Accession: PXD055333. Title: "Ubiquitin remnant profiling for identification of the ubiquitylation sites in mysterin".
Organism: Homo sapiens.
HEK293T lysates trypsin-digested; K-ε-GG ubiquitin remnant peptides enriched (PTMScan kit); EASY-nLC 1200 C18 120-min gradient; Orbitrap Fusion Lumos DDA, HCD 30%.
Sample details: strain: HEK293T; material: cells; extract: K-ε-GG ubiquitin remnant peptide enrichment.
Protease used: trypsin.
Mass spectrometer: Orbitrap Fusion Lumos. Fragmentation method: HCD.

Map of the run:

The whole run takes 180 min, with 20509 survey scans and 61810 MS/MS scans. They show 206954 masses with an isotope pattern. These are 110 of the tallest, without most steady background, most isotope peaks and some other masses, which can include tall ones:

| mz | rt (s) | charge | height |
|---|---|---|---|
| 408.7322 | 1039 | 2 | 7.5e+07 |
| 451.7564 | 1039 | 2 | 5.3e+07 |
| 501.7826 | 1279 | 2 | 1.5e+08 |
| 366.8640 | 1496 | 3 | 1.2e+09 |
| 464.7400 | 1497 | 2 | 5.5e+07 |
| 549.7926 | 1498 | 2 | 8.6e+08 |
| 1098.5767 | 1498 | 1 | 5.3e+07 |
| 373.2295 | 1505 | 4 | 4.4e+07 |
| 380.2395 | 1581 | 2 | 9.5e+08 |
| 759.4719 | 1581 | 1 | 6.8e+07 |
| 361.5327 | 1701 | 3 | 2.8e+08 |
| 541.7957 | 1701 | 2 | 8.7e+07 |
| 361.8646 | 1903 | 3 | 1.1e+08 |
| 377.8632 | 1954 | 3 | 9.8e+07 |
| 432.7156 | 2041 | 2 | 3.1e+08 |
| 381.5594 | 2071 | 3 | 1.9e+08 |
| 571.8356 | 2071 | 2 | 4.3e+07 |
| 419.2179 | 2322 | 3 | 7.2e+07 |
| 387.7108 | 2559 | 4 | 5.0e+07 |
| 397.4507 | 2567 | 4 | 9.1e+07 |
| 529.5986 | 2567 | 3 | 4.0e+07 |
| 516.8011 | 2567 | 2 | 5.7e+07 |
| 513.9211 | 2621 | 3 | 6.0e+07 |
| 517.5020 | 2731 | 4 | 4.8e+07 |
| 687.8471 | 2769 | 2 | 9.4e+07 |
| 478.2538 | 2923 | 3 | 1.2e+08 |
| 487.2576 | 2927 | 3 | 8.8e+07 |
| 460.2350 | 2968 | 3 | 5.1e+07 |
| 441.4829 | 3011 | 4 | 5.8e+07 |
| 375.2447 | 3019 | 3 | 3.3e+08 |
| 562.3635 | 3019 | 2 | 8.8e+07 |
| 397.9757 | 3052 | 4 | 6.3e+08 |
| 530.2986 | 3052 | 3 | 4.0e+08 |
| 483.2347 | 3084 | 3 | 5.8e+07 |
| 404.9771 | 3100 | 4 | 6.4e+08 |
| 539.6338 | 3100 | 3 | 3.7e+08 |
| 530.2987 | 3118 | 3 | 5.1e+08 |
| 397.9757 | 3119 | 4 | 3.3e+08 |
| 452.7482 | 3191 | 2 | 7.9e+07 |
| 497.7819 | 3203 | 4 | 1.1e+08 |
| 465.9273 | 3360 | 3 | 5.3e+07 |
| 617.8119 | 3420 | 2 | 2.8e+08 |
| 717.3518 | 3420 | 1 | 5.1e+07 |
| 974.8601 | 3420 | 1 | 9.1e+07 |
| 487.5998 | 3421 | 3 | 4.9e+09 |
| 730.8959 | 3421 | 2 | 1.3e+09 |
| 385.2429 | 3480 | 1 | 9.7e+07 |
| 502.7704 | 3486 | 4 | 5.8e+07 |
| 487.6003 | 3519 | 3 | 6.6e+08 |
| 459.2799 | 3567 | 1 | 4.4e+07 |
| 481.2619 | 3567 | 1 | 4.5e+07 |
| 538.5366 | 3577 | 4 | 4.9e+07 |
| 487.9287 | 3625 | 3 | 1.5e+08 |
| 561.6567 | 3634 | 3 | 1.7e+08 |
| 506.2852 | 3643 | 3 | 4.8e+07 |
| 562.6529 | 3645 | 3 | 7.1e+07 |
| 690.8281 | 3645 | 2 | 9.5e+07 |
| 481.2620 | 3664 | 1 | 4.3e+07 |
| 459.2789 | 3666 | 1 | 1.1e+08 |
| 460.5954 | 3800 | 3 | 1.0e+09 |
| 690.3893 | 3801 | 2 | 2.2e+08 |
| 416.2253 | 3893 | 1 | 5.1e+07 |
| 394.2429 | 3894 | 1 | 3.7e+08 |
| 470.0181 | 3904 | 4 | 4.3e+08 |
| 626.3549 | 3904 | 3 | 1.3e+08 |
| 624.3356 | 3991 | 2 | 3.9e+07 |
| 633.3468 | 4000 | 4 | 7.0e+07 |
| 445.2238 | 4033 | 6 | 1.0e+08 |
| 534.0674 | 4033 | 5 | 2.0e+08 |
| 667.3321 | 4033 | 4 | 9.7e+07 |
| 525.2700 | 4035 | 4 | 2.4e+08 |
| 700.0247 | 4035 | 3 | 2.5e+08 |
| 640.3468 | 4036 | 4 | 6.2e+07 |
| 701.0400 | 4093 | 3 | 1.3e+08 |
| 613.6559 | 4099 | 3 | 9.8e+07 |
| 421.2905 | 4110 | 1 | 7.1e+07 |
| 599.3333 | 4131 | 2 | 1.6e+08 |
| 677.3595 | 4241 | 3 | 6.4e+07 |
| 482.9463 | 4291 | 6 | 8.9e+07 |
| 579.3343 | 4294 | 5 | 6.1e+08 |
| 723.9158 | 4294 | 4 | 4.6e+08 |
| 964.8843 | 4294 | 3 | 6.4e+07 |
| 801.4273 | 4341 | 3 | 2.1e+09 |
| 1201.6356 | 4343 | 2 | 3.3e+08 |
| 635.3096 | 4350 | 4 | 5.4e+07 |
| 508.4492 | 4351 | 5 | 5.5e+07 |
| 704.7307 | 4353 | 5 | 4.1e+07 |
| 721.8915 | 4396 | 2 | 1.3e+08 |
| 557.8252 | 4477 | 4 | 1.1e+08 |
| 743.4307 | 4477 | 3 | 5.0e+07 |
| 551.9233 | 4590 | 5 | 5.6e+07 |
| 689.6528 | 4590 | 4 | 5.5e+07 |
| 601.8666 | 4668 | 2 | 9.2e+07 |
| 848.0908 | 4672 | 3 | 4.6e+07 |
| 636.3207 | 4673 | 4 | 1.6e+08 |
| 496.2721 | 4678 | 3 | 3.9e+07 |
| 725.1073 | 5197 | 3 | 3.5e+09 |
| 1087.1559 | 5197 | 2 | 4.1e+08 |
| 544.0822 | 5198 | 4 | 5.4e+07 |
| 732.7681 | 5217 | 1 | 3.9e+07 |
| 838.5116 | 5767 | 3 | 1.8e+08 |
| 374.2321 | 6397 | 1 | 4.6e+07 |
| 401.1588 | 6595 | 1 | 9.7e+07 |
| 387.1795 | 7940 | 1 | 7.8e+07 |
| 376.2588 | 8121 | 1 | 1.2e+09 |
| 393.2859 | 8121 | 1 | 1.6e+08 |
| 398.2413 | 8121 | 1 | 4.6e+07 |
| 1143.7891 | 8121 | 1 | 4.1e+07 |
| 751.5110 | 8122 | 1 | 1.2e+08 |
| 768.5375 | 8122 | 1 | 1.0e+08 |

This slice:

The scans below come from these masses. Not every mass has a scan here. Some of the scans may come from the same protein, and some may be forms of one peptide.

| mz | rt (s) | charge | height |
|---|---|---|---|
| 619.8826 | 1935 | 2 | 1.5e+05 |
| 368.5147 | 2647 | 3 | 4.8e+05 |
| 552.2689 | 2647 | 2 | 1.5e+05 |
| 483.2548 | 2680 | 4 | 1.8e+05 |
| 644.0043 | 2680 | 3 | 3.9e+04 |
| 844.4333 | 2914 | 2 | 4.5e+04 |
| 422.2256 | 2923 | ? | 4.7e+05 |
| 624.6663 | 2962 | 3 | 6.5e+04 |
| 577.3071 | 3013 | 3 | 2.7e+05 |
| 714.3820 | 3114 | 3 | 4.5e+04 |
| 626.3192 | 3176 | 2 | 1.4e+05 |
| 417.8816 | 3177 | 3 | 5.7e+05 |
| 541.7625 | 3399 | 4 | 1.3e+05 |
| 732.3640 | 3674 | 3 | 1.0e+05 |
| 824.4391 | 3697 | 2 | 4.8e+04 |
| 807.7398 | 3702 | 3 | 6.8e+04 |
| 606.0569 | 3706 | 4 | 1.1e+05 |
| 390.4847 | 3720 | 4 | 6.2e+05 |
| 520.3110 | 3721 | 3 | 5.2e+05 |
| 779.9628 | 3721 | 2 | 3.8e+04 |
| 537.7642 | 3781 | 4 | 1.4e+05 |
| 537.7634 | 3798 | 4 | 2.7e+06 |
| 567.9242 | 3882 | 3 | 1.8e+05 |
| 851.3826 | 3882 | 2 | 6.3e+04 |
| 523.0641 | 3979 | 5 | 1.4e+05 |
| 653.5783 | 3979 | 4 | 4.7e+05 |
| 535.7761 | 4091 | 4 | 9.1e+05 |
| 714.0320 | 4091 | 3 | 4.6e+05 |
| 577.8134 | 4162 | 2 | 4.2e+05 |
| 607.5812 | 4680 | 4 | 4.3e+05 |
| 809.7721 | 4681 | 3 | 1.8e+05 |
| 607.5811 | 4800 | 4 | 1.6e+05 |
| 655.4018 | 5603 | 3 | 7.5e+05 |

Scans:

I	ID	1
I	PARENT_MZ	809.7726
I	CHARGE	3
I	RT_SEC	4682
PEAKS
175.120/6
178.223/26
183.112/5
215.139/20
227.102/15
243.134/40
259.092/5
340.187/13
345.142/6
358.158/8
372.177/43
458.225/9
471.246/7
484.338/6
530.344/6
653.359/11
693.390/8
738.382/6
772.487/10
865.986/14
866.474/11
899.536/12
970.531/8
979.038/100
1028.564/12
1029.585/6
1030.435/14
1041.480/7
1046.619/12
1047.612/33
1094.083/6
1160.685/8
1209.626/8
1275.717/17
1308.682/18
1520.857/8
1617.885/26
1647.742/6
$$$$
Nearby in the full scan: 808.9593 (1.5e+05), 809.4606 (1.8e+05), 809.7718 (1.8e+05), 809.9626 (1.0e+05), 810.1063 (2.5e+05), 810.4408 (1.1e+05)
Ion assignments:
m/z 215.14: a2
m/z 227.10: PE internal
m/z 243.13: b2
m/z 259.09: EE internal
m/z 340.19: PEL internal
m/z 372.18: b3
m/z 471.25: b4
m/z 738.38: y5
m/z 865.99: y14^2
m/z 970.53: y16-17^2
m/z 979.04: y16^2
m/z 1028.56: y17^2
m/z 1308.68: y10
m/z 1617.89: y13
Match: IEEVPELPLVVEDKVEGYK(+114.04)K
Certainty: 85%
Alternatives: anything else (15%)

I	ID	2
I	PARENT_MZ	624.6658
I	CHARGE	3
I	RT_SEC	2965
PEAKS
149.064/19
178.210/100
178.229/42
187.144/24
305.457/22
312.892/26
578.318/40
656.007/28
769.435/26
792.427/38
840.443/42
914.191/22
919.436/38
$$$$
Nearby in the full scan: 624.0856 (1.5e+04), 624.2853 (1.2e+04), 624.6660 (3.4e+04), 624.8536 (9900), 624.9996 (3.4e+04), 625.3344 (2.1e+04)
Ion assignments:
m/z 769.44: b9
m/z 840.44: b10
m/z 919.44: y7
Match: VDKAAAAAAALQAK(+114.04)SDEK
Certainty: 45%
Alternatives: VDKAAAAAAALQAKSDEK(+114.04) (10%); VDK(+114.04)AAAAAAALQAKSDEK (5%); anything else (40%)
The doubt is over which residue is modified.

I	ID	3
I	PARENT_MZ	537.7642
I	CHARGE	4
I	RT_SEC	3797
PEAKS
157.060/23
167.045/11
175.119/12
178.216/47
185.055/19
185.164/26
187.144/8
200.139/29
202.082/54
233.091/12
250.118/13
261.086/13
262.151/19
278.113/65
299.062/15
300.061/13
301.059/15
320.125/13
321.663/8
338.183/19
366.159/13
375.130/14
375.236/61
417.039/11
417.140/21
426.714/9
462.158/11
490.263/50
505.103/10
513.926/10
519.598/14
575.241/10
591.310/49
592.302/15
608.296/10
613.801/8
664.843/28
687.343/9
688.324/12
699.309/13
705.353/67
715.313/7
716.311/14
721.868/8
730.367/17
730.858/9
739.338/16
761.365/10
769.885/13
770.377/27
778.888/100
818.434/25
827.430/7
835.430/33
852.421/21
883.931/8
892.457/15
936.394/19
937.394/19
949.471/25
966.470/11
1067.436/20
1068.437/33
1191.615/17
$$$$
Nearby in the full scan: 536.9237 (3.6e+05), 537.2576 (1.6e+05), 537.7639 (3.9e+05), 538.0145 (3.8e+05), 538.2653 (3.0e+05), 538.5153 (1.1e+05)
Ion assignments:
m/z 175.12: y1
m/z 185.06: b2-17
m/z 202.08: b2
m/z 250.12: NY-28 internal
m/z 262.15: y2
m/z 278.11: NY internal
m/z 366.16: PMH internal
m/z 375.24: y3
m/z 462.16: b4-17
m/z 490.26: y4
m/z 519.60: y12^3
m/z 575.24: b5-17
m/z 591.31: y5
m/z 608.30: PMHK(+114.04) internal
m/z 664.84: y10^2
m/z 687.34: y6-18
m/z 688.32: y6-17
m/z 705.35: y6
m/z 730.37: y11^2
m/z 739.34: PMHK(+114.04)M internal
m/z 769.89: y12-18^2
m/z 778.89: y12^2
m/z 818.43: y7
m/z 835.43: y13^2
m/z 852.42: PMHK(+114.04)MI internal
m/z 883.93: y14-17^2
m/z 892.46: y14^2
m/z 949.47: y8
m/z 1191.62: y9
Match: SNYNLPMHK(+114.04)MINTDLSR
Certainty: 99%

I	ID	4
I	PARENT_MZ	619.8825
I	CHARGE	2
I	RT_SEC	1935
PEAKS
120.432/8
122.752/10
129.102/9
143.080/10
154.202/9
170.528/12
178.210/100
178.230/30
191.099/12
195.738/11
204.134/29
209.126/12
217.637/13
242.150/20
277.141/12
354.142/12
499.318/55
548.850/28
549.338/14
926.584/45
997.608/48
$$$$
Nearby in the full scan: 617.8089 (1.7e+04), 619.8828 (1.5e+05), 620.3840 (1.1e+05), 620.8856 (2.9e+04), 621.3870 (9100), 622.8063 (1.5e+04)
Ion assignments:
m/z 129.10: y1-18
m/z 143.08: b2
m/z 204.13: y2
m/z 242.15: b3
m/z 499.32: y5
m/z 548.85: y10^2
m/z 926.58: y8
m/z 997.61: y9
Match: AAVAGK(+114.04)KPVVGK
Certainty: 55%
Alternatives: AAVAGKK(+114.04)PVVGK (35%)
The doubt is over which residue is modified.

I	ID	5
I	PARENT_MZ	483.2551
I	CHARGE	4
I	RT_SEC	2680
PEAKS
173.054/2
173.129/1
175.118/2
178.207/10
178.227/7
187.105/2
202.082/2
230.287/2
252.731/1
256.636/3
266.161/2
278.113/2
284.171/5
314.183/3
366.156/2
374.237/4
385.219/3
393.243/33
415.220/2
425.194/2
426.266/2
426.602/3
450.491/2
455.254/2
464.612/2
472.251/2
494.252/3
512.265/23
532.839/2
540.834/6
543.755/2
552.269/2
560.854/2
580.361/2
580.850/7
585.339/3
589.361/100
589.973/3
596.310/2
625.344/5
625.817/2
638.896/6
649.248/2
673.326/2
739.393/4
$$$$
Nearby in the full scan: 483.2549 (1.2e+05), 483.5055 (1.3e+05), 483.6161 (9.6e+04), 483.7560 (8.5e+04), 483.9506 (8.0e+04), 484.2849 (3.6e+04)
Ion assignments:
m/z 256.64: y4^2
m/z 266.16: y2-18
m/z 284.17: y2
m/z 314.18: b2
m/z 366.16: PMH internal
m/z 385.22: b3
m/z 472.25: b4
m/z 494.25: y4-18
m/z 512.27: y4
m/z 543.76: y9-17^2
m/z 552.27: y9^2
m/z 585.34: b5
m/z 596.31: b9^2
m/z 625.34: y5
m/z 739.39: y6
Match: K(+114.04)AASLK(+114.04)SNYNLPMHK
Certainty: 85%
Alternatives: anything else (15%)

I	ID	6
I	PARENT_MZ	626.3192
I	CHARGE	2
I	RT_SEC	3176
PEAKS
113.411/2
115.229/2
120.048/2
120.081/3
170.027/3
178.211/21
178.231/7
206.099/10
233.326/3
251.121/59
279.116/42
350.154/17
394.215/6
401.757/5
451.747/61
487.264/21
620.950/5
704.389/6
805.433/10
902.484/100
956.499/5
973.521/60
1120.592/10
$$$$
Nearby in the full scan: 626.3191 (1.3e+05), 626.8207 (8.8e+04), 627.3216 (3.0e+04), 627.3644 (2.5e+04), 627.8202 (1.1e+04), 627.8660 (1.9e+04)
Ion assignments:
m/z 120.08: immonium F
m/z 251.12: a2
m/z 279.12: b2
m/z 350.15: b3
m/z 394.22: y5-18^2
m/z 451.75: y6^2
m/z 487.26: y7^2
m/z 704.39: y4
m/z 805.43: y5
m/z 902.48: y6
m/z 956.50: y7-17
m/z 973.52: y7
m/z 1120.59: y8
Match: MFAPTK(+114.04)TWR
Certainty: 99%

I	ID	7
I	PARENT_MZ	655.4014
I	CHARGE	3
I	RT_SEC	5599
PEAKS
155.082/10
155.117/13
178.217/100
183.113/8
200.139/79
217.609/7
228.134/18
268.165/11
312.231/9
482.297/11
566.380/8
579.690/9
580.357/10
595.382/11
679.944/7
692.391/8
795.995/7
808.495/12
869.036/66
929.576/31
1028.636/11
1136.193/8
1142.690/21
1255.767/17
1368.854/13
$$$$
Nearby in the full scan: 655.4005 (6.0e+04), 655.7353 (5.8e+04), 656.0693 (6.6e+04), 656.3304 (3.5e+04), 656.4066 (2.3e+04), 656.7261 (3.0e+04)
Ion assignments:
m/z 155.08: PG internal
m/z 200.14: a2
m/z 228.13: b2
m/z 268.17: IPG internal
m/z 482.30: PGITL internal
m/z 579.69: y15^3
m/z 595.38: PGITLL internal
m/z 692.39: b7-17
m/z 869.04: y15^2
m/z 929.58: y7
m/z 1028.64: y8
m/z 1142.69: y9
m/z 1255.77: y10
m/z 1368.85: y11
Match: NIPGITLLNVSK(+114.04)LNILK
Certainty: 80%
Alternatives: NIPGITLLNVSKLNILK(+114.04) (10%)
The doubt is over which residue is modified.

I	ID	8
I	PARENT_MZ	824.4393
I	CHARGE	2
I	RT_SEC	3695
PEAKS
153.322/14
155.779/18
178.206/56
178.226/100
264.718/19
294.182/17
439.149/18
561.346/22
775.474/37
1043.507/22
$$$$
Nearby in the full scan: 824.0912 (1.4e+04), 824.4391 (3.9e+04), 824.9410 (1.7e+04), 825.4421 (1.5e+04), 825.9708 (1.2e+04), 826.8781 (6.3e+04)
Ion assignments:
m/z 294.18: y2
m/z 561.35: y5
m/z 775.47: y7
Match: GESSGK(+114.04)NVTLPAVFK
Certainty: 60%
Alternatives: anything else (40%)

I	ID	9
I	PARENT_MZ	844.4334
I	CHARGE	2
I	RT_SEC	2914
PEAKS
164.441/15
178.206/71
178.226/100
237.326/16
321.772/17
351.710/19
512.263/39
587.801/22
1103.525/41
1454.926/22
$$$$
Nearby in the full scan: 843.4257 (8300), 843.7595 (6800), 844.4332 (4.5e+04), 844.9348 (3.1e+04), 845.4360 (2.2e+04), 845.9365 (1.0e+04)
Ion assignments:
m/z 512.26: y4
m/z 1103.53: y9
Match: AASLK(+114.04)SNYNLPMHK
Certainty: 60%
Alternatives: anything else (40%)

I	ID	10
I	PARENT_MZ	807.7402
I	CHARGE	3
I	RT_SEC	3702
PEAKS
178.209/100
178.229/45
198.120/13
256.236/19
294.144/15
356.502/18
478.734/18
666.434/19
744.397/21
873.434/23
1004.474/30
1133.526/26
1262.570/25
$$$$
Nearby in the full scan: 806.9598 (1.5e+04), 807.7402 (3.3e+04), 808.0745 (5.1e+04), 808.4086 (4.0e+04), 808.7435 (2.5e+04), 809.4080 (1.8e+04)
Ion assignments:
m/z 744.40: y6
m/z 873.43: y7
m/z 1004.47: y8
m/z 1133.53: y9
Match: KTLK(+114.04)ATASSSAQEMEQQLAER
Certainty: 40%
Alternatives: K(+114.04)TLKATASSSAQEMEQQLAER (20%); anything else (40%)
The doubt is over which residue is modified.

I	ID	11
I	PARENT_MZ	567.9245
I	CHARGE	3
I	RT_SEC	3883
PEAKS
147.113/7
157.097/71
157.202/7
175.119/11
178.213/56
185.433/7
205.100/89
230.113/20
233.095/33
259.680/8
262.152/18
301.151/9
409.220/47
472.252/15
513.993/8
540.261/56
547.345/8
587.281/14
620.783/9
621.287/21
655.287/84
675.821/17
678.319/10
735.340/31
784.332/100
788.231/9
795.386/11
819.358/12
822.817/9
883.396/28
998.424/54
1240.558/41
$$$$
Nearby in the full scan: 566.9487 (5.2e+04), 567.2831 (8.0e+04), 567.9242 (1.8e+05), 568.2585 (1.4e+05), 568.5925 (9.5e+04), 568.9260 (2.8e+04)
Ion assignments:
m/z 175.12: y1
m/z 205.10: a2
m/z 230.11: TQ internal
m/z 233.10: b2
m/z 262.15: y2
m/z 409.22: y3
m/z 472.25: TQK(+114.04) internal
m/z 540.26: y4
m/z 587.28: TQK(+114.04)D internal
m/z 620.78: y9^2
m/z 655.29: y5
m/z 735.34: y11^2
m/z 784.33: y6
m/z 819.36: b6
m/z 883.40: y7
m/z 998.42: y8
m/z 1240.56: y9
Match: TMTQK(+114.04)DVEDMFSR
Certainty: 99%

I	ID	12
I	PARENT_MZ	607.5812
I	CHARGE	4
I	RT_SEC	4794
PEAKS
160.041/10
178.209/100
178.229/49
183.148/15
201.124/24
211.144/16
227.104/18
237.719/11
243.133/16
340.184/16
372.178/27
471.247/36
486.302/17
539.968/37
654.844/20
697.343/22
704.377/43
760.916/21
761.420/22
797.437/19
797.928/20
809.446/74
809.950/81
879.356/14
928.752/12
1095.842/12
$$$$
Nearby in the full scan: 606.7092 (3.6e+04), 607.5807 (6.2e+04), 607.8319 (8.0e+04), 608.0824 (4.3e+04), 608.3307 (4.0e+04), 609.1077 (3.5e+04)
Same neutral mass as scan 1, at another charge, but 2 min later. The peaks in common include scan 1's b2, b3 and b4.
Ion assignments:
m/z 243.13: b2
m/z 372.18: b3
m/z 471.25: b4
m/z 539.97: y13^3
m/z 654.84: y10^2
m/z 697.34: b6
m/z 704.38: y11^2
m/z 760.92: y12^2
m/z 761.42: y12^2+i
m/z 809.45: y13^2
m/z 809.95: y13^2+i
Match: IEEVPELPLVVEDKVEGYK(+114.04)K
Certainty: 60%
Alternatives: IEEVPELPLVVEDK(+114.04)VEGYKK (20%); IEEVPELPLVVEDKVEGYKK(+114.04) (10%)
The doubt is over which residue is modified.

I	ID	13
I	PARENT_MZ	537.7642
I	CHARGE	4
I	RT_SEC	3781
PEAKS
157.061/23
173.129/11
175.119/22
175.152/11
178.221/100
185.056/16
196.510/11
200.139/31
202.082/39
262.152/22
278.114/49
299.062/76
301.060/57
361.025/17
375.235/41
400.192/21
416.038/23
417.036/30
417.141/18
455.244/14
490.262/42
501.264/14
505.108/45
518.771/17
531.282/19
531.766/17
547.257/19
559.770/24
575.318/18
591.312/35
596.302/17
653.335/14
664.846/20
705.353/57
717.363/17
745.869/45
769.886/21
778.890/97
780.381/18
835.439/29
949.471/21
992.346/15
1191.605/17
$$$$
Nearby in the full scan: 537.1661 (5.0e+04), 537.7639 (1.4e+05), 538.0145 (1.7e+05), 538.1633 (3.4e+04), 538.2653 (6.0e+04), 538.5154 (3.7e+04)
The same precursor as scan 3 and at about the same time. Recurring here: that scan's y4, y5, y6, y8, y9, y10^2, y12^2 and y13^2.
Ion assignments:
m/z 175.12: y1
m/z 185.06: b2-17
m/z 202.08: b2
m/z 262.15: y2
m/z 375.24: y3
m/z 490.26: y4
m/z 591.31: y5
m/z 596.30: y9^2
m/z 664.85: y10^2
m/z 705.35: y6
m/z 769.89: y12-18^2
m/z 778.89: y12^2
m/z 835.44: y13^2
m/z 949.47: y8
m/z 1191.61: y9
Match: SNYNLPMHK(+114.04)MINTDLSR
Certainty: 99%

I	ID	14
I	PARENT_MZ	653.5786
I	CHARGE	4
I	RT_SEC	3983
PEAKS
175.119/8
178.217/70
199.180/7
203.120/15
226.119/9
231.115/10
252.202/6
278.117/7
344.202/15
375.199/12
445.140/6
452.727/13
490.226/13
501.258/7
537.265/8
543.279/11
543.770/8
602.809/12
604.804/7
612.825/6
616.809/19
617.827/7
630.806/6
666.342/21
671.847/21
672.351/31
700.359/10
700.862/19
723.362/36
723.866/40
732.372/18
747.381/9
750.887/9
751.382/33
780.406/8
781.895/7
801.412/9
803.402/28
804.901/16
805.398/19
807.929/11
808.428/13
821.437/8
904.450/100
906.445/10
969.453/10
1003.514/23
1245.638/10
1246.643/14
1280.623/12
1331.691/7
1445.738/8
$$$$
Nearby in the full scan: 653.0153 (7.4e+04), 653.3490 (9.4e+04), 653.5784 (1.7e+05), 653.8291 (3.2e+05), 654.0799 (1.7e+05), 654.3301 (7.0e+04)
Ion assignments:
m/z 175.12: y1
m/z 226.12: b2-18
m/z 375.20: y3
m/z 452.73: y7^2
m/z 490.23: y4
m/z 543.28: b11^2
m/z 616.81: b12^2
m/z 666.34: b13^2
m/z 723.36: b14^2
m/z 723.87: b14^2+i
m/z 732.37: y5
m/z 803.40: y6
m/z 804.90: b15^2
m/z 805.40: b15^2+i
m/z 808.43: b8
m/z 904.45: y7
m/z 1003.51: y8
m/z 1280.62: y10
m/z 1331.69: b13
m/z 1445.74: b14
Match: DKVAGHSLGYGFVNYVTAK(+114.04)DAER
Certainty: 99%

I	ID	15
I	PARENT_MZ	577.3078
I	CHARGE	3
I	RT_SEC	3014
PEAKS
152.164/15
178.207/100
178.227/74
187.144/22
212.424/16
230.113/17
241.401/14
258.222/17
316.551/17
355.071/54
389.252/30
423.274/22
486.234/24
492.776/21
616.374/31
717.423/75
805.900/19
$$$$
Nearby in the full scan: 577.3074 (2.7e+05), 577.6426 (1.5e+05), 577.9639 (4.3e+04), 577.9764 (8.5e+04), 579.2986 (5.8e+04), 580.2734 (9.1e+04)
Ion assignments:
m/z 230.11: b2
m/z 389.25: y2
m/z 486.23: b4
m/z 616.37: y4
m/z 717.42: y5
Match: TQQQVEAEVTNIK(+114.04)K
Certainty: 80%
Alternatives: TQQQVEAEVTNIKK(+114.04) (10%)
The doubt is over which residue is modified.

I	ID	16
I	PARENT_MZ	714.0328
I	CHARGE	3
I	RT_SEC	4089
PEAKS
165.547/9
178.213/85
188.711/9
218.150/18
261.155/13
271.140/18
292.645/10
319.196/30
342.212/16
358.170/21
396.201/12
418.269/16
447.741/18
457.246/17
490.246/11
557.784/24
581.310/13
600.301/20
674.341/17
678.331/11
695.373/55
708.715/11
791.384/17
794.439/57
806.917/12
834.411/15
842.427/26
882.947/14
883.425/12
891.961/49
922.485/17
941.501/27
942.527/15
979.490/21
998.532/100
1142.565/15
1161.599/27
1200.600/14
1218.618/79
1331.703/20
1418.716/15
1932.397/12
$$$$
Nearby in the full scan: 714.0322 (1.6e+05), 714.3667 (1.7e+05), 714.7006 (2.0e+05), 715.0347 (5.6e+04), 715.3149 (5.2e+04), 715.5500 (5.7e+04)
Ion assignments:
m/z 218.15: y2
m/z 319.20: y3
m/z 342.21: K(+114.04)V internal
m/z 358.17: b2
m/z 418.27: y4
m/z 457.25: b3
m/z 490.25: b9^2
m/z 581.31: y10^2
m/z 600.30: b11^2
m/z 695.37: y6
m/z 791.38: b7-18
m/z 794.44: y7
m/z 806.92: y15^2
m/z 842.43: y16^2
m/z 882.95: y17-18^2
m/z 891.96: y17^2
m/z 922.49: b8
m/z 941.50: y8
m/z 979.49: b9
m/z 998.53: y9
m/z 1142.57: b10
m/z 1161.60: y10
m/z 1200.60: y11-18
m/z 1218.62: y11
m/z 1331.70: y12
m/z 1418.72: y13
Match: DK(+114.04)VAGHSLGYGFVNYVTAK
Certainty: 99%

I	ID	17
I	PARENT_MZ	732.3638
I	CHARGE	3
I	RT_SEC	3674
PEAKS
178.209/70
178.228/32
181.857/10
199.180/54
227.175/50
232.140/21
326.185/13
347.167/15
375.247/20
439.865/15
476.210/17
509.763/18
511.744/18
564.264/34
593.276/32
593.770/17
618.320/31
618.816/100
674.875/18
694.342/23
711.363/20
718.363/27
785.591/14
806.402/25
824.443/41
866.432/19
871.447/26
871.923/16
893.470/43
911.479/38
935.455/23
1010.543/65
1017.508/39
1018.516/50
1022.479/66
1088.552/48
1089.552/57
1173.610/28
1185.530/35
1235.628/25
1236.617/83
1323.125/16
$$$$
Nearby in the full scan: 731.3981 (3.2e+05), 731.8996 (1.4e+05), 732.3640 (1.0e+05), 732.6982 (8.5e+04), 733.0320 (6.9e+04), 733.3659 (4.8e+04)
Ion assignments:
m/z 511.74: y9^2
m/z 564.26: y6
m/z 593.28: y10^2
m/z 694.34: b6-17
m/z 711.36: b6
m/z 806.40: y7
m/z 824.44: b7
m/z 893.47: b8-18
m/z 911.48: b8
m/z 935.46: y8
m/z 1010.54: b9
m/z 1022.48: y9
m/z 1173.61: b10
m/z 1185.53: y10
Match: (+42.01)-AC(+57.02)ARPLISVYSEK(+114.04)GESSGK
Certainty: 80%
Alternatives: (+42.01)-AC(+57.02)ARPLISVYSEKGESSGK(+114.04) (10%)
The doubt is over which residue is modified.

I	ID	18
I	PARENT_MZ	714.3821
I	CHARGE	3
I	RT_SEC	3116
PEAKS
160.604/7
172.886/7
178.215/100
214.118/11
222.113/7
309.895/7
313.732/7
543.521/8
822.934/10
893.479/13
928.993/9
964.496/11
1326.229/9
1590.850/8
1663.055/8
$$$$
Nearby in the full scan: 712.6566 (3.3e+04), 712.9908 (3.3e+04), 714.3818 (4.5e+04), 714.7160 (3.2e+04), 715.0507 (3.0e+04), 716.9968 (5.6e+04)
Ion assignments: -
Match: no confident match

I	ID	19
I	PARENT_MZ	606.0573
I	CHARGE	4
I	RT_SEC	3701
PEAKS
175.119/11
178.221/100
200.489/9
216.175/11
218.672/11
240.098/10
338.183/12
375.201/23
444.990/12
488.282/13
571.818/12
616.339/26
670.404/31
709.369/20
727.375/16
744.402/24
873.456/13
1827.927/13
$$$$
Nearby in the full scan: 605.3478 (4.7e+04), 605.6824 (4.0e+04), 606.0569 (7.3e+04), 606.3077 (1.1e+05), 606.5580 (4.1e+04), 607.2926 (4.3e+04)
Ion assignments:
m/z 175.12: y1
m/z 375.20: y3
m/z 488.28: y4
m/z 571.82: b11-18^2
m/z 616.34: y5
m/z 709.37: b13^2
m/z 727.38: y6-17
m/z 744.40: y6
m/z 873.46: y7
Match: KTLK(+114.04)ATASSSAQEMEQQLAER
Certainty: 60%
Alternatives: K(+114.04)TLKATASSSAQEMEQQLAER (30%)
The doubt is over which residue is modified.

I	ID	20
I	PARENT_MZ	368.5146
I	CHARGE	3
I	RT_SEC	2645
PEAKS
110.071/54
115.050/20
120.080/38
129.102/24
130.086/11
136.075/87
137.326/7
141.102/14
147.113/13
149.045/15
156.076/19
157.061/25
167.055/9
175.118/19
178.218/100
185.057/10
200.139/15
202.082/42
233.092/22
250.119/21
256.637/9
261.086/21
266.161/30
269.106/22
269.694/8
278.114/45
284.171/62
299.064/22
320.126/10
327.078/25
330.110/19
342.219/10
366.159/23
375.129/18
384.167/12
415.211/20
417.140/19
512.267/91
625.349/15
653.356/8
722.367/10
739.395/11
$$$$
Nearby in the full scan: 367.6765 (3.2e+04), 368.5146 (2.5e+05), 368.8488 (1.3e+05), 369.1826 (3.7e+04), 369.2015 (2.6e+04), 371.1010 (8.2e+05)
Against scan 5, this peptide measures about 826.47 Da lighter. The peaks in common include scan 5's y2, y4, y4^2, y5 and y6.
Ion assignments:
m/z 110.07: immonium H
m/z 129.10: y1-18
m/z 130.09: y1-17
m/z 136.08: immonium Y
m/z 147.11: y1
m/z 185.06: b2-17
m/z 202.08: b2
m/z 250.12: NY-28 internal
m/z 256.64: y4^2
m/z 266.16: y2-18
m/z 269.11: MH internal
m/z 278.11: NY internal
m/z 284.17: y2
m/z 366.16: PMH internal
m/z 415.21: y3
m/z 512.27: y4
m/z 625.35: y5
m/z 722.37: y6-17
m/z 739.40: y6
Match: SNYNLPMHK
Certainty: 99%

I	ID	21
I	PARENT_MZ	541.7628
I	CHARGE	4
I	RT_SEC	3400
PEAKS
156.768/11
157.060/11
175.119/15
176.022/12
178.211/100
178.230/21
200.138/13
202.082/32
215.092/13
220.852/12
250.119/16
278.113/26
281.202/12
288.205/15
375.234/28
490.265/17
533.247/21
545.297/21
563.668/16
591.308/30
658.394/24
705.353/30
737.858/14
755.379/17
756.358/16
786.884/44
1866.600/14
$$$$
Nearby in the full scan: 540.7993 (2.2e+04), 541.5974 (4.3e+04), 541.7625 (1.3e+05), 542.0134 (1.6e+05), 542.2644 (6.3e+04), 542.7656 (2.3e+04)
Ion assignments:
m/z 175.12: y1
m/z 202.08: b2
m/z 375.23: y3
m/z 490.27: y4
m/z 591.31: y5
m/z 705.35: y6
m/z 786.88: y12^2
Match: SNYNLPMHK(+114.04)M(+15.99)INTDLSR
Certainty: 45%
Alternatives: SNYNLPM(+15.99)HK(+114.04)MINTDLSR (40%)
The doubt is over which residue is modified.

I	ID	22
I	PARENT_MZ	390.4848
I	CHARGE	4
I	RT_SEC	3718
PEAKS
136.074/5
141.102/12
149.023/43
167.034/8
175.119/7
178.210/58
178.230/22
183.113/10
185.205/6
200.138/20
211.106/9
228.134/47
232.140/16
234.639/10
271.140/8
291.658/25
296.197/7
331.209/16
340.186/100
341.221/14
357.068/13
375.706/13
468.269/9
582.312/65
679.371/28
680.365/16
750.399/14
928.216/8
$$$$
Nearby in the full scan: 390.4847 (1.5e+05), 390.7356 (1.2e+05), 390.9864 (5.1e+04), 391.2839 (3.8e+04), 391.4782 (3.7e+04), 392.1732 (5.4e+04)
Ion assignments:
m/z 175.12: y1
m/z 200.14: a2
m/z 211.11: b2-17
m/z 228.13: b2
m/z 232.14: y2
m/z 234.64: y4^2
m/z 291.66: y6^2
m/z 331.21: y3
m/z 340.19: y7^2
m/z 341.22: b3
m/z 375.71: y8^2
m/z 468.27: y4
m/z 582.31: y6
m/z 679.37: y7
m/z 750.40: y8
Match: LNILK(+114.04)LAPGGHVGR
Certainty: 99%

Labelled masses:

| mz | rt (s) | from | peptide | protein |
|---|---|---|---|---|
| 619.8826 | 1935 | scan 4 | AAVAGK(+114.04)KPVVGK (site uncertain) | RPL4 |
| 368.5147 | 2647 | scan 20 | SNYNLPMHK | RPL4 |
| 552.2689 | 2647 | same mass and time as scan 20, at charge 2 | SNYNLPMHK | RPL4 |
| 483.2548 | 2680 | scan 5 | K(+114.04)AASLK(+114.04)SNYNLPMHK | RPL4 |
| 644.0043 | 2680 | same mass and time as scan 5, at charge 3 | K(+114.04)AASLK(+114.04)SNYNLPMHK | RPL4 |
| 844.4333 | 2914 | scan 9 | AASLK(+114.04)SNYNLPMHK (uncertain) | RPL4, if the peptide is right |
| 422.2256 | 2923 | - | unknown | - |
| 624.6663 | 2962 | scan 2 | VDKAAAAAAALQAK(+114.04)SDEK (only a guess) | RPL4, if the peptide is right |
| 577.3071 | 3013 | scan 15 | TQQQVEAEVTNIK(+114.04)K (site uncertain) | COPS7B |
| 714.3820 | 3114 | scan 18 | unknown | - |
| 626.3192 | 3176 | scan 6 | MFAPTK(+114.04)TWR | RPL4 |
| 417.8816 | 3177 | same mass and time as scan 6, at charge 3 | MFAPTK(+114.04)TWR | RPL4 |
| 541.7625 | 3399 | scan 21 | SNYNLPMHK(+114.04)M(+15.99)INTDLSR (site uncertain) | RPL4 |
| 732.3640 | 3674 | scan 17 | (+42.01)-AC(+57.02)ARPLISVYSEK(+114.04)GESSGK (site uncertain) | RPL4 |
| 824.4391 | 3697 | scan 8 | GESSGK(+114.04)NVTLPAVFK (uncertain) | RPL4, if the peptide is right |
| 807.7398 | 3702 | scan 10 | KTLK(+114.04)ATASSSAQEMEQQLAER (only a guess) | COPS7B, if the peptide is right |
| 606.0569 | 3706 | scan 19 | KTLK(+114.04)ATASSSAQEMEQQLAER (site uncertain) | COPS7B |
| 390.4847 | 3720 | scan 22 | LNILK(+114.04)LAPGGHVGR | RPL4 |
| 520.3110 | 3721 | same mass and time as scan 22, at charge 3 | LNILK(+114.04)LAPGGHVGR | RPL4 |
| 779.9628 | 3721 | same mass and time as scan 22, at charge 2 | LNILK(+114.04)LAPGGHVGR | RPL4 |
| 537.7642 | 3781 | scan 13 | SNYNLPMHK(+114.04)MINTDLSR | RPL4 |
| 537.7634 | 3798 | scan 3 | SNYNLPMHK(+114.04)MINTDLSR | RPL4 |
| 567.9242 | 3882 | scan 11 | TMTQK(+114.04)DVEDMFSR | ELAVL1 |
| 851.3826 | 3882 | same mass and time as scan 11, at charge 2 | TMTQK(+114.04)DVEDMFSR | ELAVL1 |
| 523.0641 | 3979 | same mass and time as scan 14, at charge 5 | DKVAGHSLGYGFVNYVTAK(+114.04)DAER | ELAVL1 |
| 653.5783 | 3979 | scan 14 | DKVAGHSLGYGFVNYVTAK(+114.04)DAER | ELAVL1 |
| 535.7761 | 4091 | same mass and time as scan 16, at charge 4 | DK(+114.04)VAGHSLGYGFVNYVTAK | ELAVL1 |
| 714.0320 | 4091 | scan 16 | DK(+114.04)VAGHSLGYGFVNYVTAK | ELAVL1 |
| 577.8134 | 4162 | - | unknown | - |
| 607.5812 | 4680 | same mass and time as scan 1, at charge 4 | IEEVPELPLVVEDKVEGYK(+114.04)K | RPL4 |
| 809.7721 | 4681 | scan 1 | IEEVPELPLVVEDKVEGYK(+114.04)K | RPL4 |
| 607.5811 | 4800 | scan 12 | IEEVPELPLVVEDKVEGYK(+114.04)K (site uncertain) | RPL4 |
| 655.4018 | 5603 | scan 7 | NIPGITLLNVSK(+114.04)LNILK (site uncertain) | RPL4 |

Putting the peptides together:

- Scans 1, 3, 4, 5, 6, 7, 12, 13, 17, 20, 21 and 22: 9 peptides of Large ribosomal subunit protein uL4 (RPL4, P36578). These scans cover residues 2-20, 101-109, 144-163, 223-248, 269-291 and 369-380 of its 427 residues. Scans 2, 8 and 9 may belong here too.
- Scans 11, 14 and 16: 3 peptides of ELAV-like protein 1 (ELAVL1, Q15717). These scans cover residues 54-76 and 116-128 of its 326 residues.
- Scans 15 and 19: 2 peptides of COP9 signalosome complex subunit 7b (COPS7B, Q9H9Q2). These scans cover residues 205-238 of its 264 residues. Scan 10 may belong here too.